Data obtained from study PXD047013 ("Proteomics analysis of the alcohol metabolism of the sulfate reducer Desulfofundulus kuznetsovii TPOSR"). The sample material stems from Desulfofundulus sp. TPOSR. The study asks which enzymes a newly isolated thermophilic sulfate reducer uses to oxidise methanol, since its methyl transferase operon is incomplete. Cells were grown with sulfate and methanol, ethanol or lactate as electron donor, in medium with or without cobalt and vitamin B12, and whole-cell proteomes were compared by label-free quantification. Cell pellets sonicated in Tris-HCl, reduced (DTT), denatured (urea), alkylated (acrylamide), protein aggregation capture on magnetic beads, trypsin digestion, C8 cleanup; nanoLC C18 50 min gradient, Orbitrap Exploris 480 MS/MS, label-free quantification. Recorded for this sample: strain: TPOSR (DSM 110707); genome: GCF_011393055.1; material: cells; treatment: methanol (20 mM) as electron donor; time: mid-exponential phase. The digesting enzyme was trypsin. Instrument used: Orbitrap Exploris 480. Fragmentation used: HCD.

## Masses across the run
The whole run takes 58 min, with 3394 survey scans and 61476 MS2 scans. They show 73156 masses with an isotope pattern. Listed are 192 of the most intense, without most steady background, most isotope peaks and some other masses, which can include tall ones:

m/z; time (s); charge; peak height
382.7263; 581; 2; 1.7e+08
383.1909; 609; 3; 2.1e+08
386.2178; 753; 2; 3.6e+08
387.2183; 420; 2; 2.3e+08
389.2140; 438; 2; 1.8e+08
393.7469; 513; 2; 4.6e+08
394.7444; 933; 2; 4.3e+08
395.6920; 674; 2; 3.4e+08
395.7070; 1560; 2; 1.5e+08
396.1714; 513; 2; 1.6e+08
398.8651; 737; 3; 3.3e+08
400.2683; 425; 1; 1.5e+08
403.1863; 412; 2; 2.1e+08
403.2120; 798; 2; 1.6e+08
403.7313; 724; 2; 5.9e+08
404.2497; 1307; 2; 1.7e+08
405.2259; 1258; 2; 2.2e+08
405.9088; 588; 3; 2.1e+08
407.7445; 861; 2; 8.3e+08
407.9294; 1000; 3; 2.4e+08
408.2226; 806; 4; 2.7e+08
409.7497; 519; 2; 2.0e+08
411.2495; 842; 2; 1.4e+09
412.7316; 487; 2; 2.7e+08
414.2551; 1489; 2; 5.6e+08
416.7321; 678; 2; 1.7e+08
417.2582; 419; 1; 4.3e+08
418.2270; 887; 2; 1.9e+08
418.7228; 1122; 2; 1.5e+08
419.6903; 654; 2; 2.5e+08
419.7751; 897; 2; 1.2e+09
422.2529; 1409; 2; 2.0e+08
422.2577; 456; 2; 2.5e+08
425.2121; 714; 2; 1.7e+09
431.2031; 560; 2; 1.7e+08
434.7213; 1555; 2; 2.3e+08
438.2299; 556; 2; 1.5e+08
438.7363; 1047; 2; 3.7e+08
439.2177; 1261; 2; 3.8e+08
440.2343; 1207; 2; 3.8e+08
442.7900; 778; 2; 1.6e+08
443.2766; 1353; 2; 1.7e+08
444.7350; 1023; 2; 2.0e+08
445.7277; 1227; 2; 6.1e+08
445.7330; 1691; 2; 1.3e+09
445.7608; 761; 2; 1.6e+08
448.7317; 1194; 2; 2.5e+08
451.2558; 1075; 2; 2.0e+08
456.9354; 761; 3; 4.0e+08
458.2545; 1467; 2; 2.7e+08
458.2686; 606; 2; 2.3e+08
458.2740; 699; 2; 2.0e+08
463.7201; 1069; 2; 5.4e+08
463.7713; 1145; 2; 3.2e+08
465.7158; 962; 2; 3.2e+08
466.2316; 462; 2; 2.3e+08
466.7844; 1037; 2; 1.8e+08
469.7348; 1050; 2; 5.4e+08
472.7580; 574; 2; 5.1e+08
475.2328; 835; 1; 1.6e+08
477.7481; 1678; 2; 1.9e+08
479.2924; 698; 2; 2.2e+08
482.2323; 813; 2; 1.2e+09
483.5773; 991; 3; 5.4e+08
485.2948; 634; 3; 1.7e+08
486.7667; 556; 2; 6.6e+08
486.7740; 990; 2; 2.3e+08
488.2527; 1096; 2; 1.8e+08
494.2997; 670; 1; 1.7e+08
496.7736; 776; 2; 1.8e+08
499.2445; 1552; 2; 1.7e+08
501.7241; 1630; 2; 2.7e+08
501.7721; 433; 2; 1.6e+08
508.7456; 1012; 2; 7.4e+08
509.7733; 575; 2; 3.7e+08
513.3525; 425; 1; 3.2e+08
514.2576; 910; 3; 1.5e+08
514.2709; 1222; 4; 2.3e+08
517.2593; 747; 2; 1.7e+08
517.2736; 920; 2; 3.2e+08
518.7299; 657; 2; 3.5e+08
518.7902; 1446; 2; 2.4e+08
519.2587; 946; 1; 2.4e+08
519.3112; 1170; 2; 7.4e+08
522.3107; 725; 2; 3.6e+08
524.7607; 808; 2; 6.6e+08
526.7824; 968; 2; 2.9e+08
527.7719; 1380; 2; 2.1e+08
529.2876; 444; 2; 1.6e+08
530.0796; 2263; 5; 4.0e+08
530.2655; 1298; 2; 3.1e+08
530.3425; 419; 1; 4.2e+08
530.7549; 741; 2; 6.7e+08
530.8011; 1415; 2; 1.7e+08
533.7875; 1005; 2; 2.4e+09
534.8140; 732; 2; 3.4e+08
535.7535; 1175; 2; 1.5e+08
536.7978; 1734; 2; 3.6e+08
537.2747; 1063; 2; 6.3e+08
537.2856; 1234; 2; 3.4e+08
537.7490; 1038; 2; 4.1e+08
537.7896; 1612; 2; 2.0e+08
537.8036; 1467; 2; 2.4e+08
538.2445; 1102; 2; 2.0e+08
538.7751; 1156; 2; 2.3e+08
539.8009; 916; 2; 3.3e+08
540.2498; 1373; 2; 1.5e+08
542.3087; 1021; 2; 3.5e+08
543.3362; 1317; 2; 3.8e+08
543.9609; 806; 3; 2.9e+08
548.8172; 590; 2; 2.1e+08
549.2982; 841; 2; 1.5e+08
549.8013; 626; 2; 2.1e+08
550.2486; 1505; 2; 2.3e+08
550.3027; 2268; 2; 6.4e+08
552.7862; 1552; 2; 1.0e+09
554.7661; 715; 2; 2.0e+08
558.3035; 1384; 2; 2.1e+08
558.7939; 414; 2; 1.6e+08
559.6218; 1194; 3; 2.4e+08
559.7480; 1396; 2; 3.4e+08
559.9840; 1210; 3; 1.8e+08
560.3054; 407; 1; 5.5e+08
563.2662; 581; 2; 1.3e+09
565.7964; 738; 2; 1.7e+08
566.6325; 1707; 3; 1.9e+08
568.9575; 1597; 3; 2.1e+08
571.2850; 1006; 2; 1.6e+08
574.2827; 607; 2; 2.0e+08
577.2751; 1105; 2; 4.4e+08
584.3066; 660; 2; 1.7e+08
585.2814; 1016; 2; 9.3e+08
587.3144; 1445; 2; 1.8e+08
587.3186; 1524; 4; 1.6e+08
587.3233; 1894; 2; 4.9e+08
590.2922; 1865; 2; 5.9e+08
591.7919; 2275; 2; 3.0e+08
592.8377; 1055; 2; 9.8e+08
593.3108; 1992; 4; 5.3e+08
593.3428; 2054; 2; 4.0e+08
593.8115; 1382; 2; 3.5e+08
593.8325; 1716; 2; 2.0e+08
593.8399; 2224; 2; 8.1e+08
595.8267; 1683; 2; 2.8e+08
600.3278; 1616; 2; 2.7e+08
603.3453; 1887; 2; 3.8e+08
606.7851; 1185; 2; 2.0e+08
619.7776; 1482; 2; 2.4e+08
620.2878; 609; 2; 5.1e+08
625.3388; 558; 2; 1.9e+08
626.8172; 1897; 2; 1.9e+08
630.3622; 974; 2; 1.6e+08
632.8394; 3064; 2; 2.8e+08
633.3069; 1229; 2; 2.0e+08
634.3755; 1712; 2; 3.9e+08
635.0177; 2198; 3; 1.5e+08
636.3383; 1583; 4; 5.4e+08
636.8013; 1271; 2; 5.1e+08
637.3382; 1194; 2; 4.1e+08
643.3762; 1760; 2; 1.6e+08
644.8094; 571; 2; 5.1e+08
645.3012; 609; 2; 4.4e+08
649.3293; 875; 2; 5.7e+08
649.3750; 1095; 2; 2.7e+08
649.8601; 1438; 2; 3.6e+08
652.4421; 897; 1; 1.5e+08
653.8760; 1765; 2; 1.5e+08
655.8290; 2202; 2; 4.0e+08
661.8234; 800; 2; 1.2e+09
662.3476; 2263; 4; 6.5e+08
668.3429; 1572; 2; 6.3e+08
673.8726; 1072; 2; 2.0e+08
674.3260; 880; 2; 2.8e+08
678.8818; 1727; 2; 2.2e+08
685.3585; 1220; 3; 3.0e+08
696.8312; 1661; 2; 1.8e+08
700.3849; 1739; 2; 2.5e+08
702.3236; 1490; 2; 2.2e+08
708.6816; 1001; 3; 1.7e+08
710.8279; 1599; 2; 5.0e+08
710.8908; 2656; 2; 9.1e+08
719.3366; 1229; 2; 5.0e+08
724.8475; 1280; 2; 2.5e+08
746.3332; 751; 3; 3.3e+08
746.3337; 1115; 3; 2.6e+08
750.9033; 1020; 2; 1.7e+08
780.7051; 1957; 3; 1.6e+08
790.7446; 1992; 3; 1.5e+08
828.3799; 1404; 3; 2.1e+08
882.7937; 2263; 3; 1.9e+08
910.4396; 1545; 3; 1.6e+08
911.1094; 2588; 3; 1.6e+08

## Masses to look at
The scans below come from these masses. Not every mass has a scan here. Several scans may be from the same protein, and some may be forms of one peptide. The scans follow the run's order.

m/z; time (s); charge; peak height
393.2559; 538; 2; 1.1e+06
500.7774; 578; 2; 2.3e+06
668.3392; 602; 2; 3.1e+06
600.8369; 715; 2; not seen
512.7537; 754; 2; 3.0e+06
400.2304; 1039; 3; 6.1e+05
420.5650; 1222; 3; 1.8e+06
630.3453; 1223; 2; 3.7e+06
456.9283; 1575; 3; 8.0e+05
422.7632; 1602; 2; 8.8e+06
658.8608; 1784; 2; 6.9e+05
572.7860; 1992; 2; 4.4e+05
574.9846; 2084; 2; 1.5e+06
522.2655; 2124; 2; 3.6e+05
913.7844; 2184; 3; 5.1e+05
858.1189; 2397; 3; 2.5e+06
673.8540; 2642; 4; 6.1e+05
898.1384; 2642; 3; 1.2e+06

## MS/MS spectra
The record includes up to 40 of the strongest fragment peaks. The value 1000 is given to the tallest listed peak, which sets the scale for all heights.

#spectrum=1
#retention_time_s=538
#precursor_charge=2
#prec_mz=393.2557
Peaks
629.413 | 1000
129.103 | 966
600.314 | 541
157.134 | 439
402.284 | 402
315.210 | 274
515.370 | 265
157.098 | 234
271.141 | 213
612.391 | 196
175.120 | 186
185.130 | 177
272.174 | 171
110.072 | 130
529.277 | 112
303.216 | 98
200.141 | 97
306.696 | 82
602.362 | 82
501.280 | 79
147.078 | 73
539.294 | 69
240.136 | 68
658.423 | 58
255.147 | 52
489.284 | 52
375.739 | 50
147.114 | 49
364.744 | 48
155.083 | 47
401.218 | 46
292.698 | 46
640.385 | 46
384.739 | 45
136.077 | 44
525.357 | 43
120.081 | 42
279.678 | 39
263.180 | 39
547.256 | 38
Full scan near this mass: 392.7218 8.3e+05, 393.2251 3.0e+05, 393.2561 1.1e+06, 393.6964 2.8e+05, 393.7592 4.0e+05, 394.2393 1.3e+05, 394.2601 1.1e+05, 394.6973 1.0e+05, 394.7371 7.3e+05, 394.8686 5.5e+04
Best hit: GVNIVKR, firm
Annotation:
129.103 a2
157.098 b2
175.120 y1
271.141 b3
303.216 y2
306.696 y5-NH3++
315.210 y5++
364.744 y6++
384.739 p-NH3++
402.284 y3
515.370 y4
612.391 y5-NH3
629.413 y5

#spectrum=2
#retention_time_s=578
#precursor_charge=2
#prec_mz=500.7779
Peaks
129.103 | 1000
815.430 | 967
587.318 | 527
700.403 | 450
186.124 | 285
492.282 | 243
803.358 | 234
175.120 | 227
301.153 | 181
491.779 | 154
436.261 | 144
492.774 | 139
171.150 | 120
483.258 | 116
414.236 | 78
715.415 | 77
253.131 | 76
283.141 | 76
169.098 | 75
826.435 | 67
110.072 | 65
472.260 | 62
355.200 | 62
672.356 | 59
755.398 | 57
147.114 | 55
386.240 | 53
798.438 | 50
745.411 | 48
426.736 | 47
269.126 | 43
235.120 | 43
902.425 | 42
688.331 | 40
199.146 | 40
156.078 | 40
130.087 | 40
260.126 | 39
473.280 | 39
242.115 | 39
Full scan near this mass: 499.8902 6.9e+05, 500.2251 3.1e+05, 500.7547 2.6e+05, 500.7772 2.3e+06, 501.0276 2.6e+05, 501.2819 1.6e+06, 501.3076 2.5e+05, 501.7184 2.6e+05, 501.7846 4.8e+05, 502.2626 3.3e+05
Best hit: GKDLSPVER, firm
Annotation:
169.098 b2-NH3
175.120 y1
186.124 b2
283.141 b3-H2O
301.153 b3
386.240 a4
414.236 b4
483.258 b5-H2O
587.318 y5
700.403 y6
798.438 a8
815.430 y7
826.435 b8

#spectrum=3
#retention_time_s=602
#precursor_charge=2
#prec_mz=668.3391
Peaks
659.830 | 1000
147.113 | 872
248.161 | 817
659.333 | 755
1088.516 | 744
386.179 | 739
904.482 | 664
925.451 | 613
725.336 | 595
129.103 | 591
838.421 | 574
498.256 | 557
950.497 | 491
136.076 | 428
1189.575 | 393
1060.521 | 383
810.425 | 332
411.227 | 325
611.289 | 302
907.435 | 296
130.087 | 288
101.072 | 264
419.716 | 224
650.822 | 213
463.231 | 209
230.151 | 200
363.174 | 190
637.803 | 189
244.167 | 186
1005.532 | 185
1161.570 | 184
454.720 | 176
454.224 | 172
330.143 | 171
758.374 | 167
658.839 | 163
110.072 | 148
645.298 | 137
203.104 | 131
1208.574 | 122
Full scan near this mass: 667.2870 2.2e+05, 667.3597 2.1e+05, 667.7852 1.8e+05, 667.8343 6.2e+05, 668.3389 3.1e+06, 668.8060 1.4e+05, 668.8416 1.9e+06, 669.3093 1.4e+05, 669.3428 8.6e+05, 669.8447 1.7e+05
Best hit: NRDPQNLSYTK, firm
Annotation:
101.072 immonium Q
129.103 y1-H2O
130.087 y1-NH3
136.076 immonium Y
147.113 y1
230.151 y2-H2O
248.161 y2
363.174 b6++
386.179 b3
411.227 y3
419.716 b7++
454.224 b8-H2O++
454.720 b8-NH3++
463.231 b8++
498.256 y4
611.289 b5
659.333 p-H2O++
659.830 p-NH3++
725.336 b6
810.425 a7
838.421 b7
907.435 b8-H2O
925.451 b8
950.497 y8
1060.521 a9
1088.516 b9
1161.570 a10
1189.575 b10

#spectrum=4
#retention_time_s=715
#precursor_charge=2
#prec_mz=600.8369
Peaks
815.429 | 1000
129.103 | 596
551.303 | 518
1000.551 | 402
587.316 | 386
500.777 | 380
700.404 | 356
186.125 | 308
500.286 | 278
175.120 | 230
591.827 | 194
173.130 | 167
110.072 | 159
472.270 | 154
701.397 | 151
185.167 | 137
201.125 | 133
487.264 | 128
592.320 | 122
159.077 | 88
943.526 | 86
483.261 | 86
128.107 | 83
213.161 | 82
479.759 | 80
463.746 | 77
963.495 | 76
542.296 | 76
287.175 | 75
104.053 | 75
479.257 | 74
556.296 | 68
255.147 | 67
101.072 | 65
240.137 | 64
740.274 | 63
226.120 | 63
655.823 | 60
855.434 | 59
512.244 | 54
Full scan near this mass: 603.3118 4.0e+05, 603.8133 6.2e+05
Compared with scan 2, this peptide measures about 200.12 Da heavier. The peaks in common include that scan's y1, y5, y6 and y7.
Best hit: VTGKDLSPVER, firm
Annotation:
159.077 int TG
173.130 a2
175.120 y1
186.125 int GK
201.125 b2
240.137 b3-H2O
287.175 int TGK
472.270 y8++
483.261 b5-H2O
500.286 y4
500.777 y9++
542.296 y10-H2O++
551.303 y10++
587.316 y5
591.827 p-H2O++
592.320 p-NH3++
700.404 y6
815.429 y7
943.526 y8
1000.551 y9

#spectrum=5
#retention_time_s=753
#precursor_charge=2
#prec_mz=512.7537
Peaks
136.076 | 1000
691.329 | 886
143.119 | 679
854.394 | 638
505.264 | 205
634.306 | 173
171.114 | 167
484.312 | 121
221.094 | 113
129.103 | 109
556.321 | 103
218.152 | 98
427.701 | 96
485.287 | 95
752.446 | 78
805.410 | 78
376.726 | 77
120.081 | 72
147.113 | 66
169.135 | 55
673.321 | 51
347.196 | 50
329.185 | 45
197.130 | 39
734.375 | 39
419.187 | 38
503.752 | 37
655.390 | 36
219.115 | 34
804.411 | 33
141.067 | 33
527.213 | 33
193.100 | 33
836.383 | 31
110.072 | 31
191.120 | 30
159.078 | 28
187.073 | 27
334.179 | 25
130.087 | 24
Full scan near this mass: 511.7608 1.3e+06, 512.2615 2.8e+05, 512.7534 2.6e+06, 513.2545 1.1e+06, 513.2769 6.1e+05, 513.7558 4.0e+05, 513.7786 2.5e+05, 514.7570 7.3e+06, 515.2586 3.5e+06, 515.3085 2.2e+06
Best hit: GLYGEGTEAK, firm
Annotation:
129.103 y1-H2O
130.087 y1-NH3
136.076 immonium Y
143.119 a2
147.113 y1
171.114 b2
187.073 int GE
193.100 int YG-CO
218.152 y2
221.094 int YG
329.185 y3-H2O
334.179 b3
347.196 y3
419.187 y8-NH3++
427.701 y8++
503.752 p-H2O++
505.264 y5
634.306 y6
673.321 y7-H2O
691.329 y7
836.383 y8-H2O
854.394 y8
Likely interfering peptide: GTDPVAVNPR, charge 2, m/z 513.27; its peaks: b2 159.078, y4 485.287, y5 556.321, y6 655.390, y7 752.446

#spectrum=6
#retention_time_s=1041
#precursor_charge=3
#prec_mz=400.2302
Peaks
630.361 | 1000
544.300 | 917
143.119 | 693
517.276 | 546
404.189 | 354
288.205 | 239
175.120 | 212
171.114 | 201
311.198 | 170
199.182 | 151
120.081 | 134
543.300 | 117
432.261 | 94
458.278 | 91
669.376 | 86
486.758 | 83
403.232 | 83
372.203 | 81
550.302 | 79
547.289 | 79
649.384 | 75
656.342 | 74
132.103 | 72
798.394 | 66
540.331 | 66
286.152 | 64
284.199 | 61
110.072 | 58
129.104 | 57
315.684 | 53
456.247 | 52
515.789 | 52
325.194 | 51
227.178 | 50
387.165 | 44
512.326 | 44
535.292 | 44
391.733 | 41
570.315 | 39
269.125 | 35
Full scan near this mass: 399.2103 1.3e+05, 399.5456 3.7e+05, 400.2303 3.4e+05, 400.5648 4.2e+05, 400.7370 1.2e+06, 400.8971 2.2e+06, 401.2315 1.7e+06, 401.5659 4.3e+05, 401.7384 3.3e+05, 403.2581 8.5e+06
Best hit: LIREHFDLR, firm
Annotation:
110.072 immonium H
120.081 immonium F
175.120 y1
199.182 a2
227.178 b2
288.205 y2
325.194 b5++
403.232 y3
456.247 b7++
486.758 y7++
512.326 b4
543.300 y8++
550.302 y4
649.384 b5
798.394 y6-H2O

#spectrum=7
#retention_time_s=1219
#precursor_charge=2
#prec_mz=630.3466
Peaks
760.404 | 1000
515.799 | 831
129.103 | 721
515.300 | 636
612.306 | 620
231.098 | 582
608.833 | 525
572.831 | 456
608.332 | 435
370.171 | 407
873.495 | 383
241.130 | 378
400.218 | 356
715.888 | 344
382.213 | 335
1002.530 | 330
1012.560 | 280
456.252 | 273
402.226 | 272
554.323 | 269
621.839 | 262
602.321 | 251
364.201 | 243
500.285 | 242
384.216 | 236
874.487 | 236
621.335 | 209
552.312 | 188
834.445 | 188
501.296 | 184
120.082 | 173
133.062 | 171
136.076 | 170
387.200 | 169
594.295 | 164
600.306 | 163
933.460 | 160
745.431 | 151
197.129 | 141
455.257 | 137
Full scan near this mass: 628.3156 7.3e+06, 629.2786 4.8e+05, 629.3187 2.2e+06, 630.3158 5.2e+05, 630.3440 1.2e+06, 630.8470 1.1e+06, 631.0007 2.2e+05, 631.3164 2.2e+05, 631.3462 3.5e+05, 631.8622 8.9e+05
Best hit: TRELPYLRPD, fair; TREIPYLRPD, speculative
The sequence fits with Ile and with Leu.
Annotation (best match):
136.076 immonium Y
231.098 y2
241.130 b2-NH3
370.171 b3-NH3
387.200 b3
500.285 b4
515.300 b8++
621.335 p-H2O++
621.839 p-NH3++
760.404 b6
873.495 b7
1002.530 y8
1012.560 b8-NH3

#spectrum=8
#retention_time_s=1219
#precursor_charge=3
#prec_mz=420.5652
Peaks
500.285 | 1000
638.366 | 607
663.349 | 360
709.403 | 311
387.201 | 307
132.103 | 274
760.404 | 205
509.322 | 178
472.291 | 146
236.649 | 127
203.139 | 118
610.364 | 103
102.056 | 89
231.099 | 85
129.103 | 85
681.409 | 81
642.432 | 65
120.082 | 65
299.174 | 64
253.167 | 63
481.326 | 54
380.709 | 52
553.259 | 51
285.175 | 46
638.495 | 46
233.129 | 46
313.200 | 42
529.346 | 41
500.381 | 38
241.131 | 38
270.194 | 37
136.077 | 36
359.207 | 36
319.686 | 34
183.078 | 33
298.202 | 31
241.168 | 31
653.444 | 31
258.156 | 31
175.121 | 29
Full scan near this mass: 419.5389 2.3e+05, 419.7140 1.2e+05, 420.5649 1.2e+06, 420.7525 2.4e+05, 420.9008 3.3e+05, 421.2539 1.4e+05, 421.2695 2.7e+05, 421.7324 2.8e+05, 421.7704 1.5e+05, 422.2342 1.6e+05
Best hit: TRELPYLRPD, fair; TREIPYLRPD, speculative
The sequence fits with Ile and with Leu.
Annotation (best match):
102.056 immonium E
136.077 immonium Y
231.099 y2
241.131 b2-NH3
258.156 b2
270.194 int LR
299.174 b5++
359.207 a3
380.709 b6++
387.201 b3
472.291 a4
500.285 b4
663.349 y5
760.404 b6

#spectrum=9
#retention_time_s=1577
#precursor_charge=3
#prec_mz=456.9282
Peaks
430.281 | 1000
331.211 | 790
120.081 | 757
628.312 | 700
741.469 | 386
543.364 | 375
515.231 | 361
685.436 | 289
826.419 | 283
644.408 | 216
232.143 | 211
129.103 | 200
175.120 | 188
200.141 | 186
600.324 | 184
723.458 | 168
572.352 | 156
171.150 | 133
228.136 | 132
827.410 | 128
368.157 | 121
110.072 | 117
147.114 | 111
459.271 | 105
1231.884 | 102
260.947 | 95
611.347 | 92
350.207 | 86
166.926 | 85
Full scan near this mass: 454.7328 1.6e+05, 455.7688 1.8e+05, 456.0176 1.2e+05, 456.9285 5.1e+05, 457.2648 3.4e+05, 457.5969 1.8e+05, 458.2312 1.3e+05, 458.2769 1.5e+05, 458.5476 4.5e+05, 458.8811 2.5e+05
Best hit: FTEHIPTIVVGR, firm
Annotation:
110.072 immonium H
120.081 immonium F
175.120 y1
232.143 y2
331.211 y3
368.157 int TEH
430.281 y4
515.231 b4
543.364 y5
611.347 y11++
628.312 b5
644.408 y6
723.458 y7-H2O
741.469 y7
826.419 b7

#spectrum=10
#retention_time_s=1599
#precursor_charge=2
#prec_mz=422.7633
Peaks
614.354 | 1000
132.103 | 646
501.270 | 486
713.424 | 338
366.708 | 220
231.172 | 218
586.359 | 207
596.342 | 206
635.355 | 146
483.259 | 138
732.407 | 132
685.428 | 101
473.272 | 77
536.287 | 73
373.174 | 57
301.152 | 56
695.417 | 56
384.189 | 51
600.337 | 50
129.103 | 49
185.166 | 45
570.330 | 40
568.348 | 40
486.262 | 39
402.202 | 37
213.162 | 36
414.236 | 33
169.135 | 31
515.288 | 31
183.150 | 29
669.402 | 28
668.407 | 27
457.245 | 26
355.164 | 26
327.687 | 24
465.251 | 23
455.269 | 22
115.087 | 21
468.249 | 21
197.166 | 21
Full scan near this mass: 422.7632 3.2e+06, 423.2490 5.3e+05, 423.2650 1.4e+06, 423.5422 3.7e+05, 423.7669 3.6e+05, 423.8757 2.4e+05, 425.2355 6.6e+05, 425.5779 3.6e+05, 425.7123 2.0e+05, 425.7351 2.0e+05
Best hit: KGDTVLVL, good; KGDTVLVI, speculative
The sequence fits with Ile and with Leu.
Annotation (best match):
132.103 y1
213.162 y2-H2O
231.172 y2
301.152 b3
373.174 int GDTV
384.189 b4-H2O
402.202 b4
473.272 a5
483.259 b5-H2O
501.270 b5
586.359 a6
596.342 b6-H2O
614.354 b6
685.428 a7
695.417 b7-H2O
713.424 b7

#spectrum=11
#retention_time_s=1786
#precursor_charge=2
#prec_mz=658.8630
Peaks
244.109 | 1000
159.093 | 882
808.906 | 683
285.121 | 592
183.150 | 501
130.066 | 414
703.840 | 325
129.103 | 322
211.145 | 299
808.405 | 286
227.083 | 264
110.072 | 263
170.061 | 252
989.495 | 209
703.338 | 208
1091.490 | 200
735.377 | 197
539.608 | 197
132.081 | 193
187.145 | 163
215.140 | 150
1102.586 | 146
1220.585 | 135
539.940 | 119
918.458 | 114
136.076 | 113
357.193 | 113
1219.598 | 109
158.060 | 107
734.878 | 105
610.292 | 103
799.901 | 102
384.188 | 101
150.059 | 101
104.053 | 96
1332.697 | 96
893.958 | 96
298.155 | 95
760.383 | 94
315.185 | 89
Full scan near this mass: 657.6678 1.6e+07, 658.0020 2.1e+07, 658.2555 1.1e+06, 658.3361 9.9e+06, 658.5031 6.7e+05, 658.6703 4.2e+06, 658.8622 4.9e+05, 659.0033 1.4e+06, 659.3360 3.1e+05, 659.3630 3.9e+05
Best hit: TLLAEDLDTAVR, tentative
Annotation:
187.145 a2
215.140 b2
918.458 y8
989.495 y9
1102.586 y10

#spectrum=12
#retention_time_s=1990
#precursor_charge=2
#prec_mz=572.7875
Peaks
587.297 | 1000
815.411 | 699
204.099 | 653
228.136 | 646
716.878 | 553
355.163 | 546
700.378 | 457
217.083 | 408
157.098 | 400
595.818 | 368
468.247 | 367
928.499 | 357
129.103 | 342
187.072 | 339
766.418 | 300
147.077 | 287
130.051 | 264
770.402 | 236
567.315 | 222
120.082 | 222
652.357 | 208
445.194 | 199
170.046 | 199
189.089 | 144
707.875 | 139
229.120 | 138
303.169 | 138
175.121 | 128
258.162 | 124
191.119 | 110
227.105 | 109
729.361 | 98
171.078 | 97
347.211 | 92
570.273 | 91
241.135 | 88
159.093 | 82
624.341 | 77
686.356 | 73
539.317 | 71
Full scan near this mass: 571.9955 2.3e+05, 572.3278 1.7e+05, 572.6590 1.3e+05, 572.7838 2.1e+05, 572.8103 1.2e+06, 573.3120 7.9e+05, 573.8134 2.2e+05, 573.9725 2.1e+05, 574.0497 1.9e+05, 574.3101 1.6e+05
Best hit: TDIDLPWER, firm
Annotation:
159.093 immonium W
175.121 y1
189.089 a2
217.083 b2
445.194 b4
570.273 y4-NH3
587.297 y4
700.378 y5
815.411 y6
928.499 y7

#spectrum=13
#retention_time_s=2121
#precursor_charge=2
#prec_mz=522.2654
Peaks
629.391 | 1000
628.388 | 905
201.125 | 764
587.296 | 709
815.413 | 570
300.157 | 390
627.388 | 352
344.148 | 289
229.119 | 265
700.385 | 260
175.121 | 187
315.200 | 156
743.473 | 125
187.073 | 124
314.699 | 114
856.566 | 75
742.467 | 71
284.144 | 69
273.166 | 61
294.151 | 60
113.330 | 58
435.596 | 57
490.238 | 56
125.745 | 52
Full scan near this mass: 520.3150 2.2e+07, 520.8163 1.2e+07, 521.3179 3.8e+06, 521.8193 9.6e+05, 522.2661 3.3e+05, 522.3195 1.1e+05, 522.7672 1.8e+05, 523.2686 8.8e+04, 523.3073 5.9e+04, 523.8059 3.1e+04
Compared with scan 12, the neutral mass is about 101.04 Da lighter. The peaks in common include that scan's y1, y4, y5 and y6. Shifted by that mass: scan 12's b4 to 344.148 (b3 here).
Best hit: DIDLPWER, firm
Annotation:
175.121 y1
201.125 a2
229.119 b2
294.151 y4++
344.148 b3
490.238 y3
587.296 y4
700.385 y5
815.413 y6

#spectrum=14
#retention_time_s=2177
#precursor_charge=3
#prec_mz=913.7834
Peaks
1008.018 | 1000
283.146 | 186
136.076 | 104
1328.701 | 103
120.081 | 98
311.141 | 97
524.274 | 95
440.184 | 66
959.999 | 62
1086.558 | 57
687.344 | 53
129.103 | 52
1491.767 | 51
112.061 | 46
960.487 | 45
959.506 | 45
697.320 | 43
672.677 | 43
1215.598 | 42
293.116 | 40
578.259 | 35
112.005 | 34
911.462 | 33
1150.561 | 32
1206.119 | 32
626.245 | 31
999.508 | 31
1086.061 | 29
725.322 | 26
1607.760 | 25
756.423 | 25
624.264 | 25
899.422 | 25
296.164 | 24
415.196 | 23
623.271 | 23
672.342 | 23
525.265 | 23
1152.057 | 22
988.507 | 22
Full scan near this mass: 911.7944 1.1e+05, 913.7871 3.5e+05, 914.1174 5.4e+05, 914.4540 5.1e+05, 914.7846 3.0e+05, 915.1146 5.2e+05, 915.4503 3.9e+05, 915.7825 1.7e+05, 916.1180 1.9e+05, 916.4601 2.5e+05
Best hit: FYEEGVPPSLEYPDKTMPELLER, good
Annotation:
120.081 immonium F
136.076 immonium Y
283.146 a2
293.116 int YE
311.141 b2
440.184 b3
524.274 int PPSLE
626.245 b5
697.320 a6
725.322 b6
756.423 y6
988.507 y8
999.508 y17-NH3++
1008.018 y17++
1086.061 y19++
1086.558 y19++ isotope
1150.561 y20++
1328.701 y11
1491.767 y12

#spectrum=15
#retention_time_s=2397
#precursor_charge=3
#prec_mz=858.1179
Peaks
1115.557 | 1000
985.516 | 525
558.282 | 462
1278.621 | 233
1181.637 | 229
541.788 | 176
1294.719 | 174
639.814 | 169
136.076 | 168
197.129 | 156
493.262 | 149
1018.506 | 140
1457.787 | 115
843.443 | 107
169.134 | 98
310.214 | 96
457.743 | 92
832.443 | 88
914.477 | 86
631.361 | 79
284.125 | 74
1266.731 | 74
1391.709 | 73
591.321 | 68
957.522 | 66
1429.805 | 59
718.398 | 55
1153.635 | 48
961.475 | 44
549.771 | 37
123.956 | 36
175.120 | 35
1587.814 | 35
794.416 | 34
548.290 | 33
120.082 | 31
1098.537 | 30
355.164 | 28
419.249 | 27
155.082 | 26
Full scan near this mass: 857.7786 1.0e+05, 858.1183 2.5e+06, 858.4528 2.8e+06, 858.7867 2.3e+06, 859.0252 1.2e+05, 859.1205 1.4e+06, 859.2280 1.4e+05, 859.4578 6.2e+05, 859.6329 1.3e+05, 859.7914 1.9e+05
Best hit: VRDLFPDAAPVIYPGENGLEMIR, firm
Annotation:
120.082 immonium F
136.076 immonium Y
155.082 int PG
169.134 int PV-CO
175.120 y1
197.129 int PV
284.125 int PDA
310.214 int PVI
355.164 int PDAA
419.249 y3
457.743 b8++
493.262 b9++
541.788 b10++
548.290 y4
549.771 y10-NH3++
558.282 y10++
591.321 b11++
631.361 b5
639.814 y11++
718.398 y6
794.416 y14++
832.443 y7
843.443 b7
914.477 b8
957.522 a9
961.475 y8
985.516 b9
1018.506 y9
1098.537 y10-NH3
1115.557 y10
1181.637 b11
1266.731 a12
1278.621 y11
1294.719 b12
1391.709 y12
1457.787 b13

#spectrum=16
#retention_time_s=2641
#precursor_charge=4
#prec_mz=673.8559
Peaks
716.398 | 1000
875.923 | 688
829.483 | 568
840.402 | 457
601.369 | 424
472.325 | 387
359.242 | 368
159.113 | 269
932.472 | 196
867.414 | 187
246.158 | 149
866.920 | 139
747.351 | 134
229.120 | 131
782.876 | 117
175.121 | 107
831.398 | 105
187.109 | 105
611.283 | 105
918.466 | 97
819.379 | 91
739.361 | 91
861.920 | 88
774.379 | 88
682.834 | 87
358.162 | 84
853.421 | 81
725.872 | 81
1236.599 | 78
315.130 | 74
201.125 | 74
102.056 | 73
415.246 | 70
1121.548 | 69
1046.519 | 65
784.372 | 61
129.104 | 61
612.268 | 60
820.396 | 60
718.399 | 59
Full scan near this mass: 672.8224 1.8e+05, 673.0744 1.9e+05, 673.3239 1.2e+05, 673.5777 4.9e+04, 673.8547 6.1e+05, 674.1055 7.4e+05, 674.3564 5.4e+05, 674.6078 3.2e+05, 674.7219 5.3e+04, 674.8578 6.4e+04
Best hit: SVTEGHPDKVADQISDAILDEIIAR, firm
Annotation:
102.056 immonium E
159.113 a2
175.121 y1
187.109 b2
201.125 int VT
229.120 int LD
246.158 y2
315.130 int ADQ
358.162 int LDE
359.242 y3
415.246 y7++
472.325 y4
601.369 y5
611.283 b6
682.834 b13++
716.398 y6
774.379 b15-NH3++
829.483 y7
831.398 b16-H2O++
840.402 b16++
866.920 b17-H2O++
867.414 b17-NH3++
875.923 b17++
932.472 b18++
1046.519 b20++
1236.599 b12

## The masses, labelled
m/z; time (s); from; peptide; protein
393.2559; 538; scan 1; GVNIVKR; rplX
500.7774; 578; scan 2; GKDLSPVER; mcsB
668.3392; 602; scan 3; NRDPQNLSYTK; LarA-like N-terminal domain-containing protein (A0A1M6F9H2)
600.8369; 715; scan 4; VTGKDLSPVER; mcsB
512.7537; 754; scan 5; GLYGEGTEAK; mcsB
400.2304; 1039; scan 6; LIREHFDLR; metK
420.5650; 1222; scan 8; TRELPYLRPD (I or L uncertain); metK
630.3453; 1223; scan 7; TRELPYLRPD (I or L uncertain); metK
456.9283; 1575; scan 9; FTEHIPTIVVGR; LarA-like N-terminal domain-containing protein (A0A1M6F9H2)
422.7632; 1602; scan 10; KGDTVLVL; rplX
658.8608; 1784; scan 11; TLLAEDLDTAVR (uncertain); LarA-like N-terminal domain-containing protein (A0A1M6F9H2), if the peptide is right
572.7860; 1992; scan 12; TDIDLPWER; metK
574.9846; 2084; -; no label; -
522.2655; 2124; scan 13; DIDLPWER; metK
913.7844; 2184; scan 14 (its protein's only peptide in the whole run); FYEEGVPPSLEYPDKTMPELLER; Long-chain acyl-CoA synthetase (A0A1M6E8E7) (rests on one peptide)
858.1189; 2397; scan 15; VRDLFPDAAPVIYPGENGLEMIR; LarA-like N-terminal domain-containing protein (A0A1M6F9H2)
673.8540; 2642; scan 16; SVTEGHPDKVADQISDAILDEIIAR; metK
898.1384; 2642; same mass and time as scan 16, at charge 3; SVTEGHPDKVADQISDAILDEIIAR; metK

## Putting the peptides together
- Scans 1 and 10: 2 peptides of Large ribosomal subunit protein uL24 (rplX, A0A1M6G8N8, Desulfofundulus thermosubterraneus). These scans cover residues 8-15 and 40-46 of its 106 residues.
- Scans 2, 4 and 5: 3 peptides of Protein-arginine kinase (mcsB, A0A1M6JZ25, Desulfofundulus thermosubterraneus). These scans cover residues 210-219 and 329-339 of its 357 residues.
- Scans 3, 9 and 15: 3 peptides of LarA-like N-terminal domain-containing protein (SAMN02745219_01411, A0A1M6F9H2, Desulfofundulus thermosubterraneus). These scans cover residues 38-60, 375-386 and 393-403 of its 480 residues. Scan 11 may belong here too.
- Scans 6, 7, 8, 12, 13 and 16: 5 peptides of S-adenosylmethionine synthase (metK, A0A1M6I210, Desulfofundulus thermosubterraneus). These scans cover residues 10-34, 166-175, 340-348 and 375-383 of its 396 residues.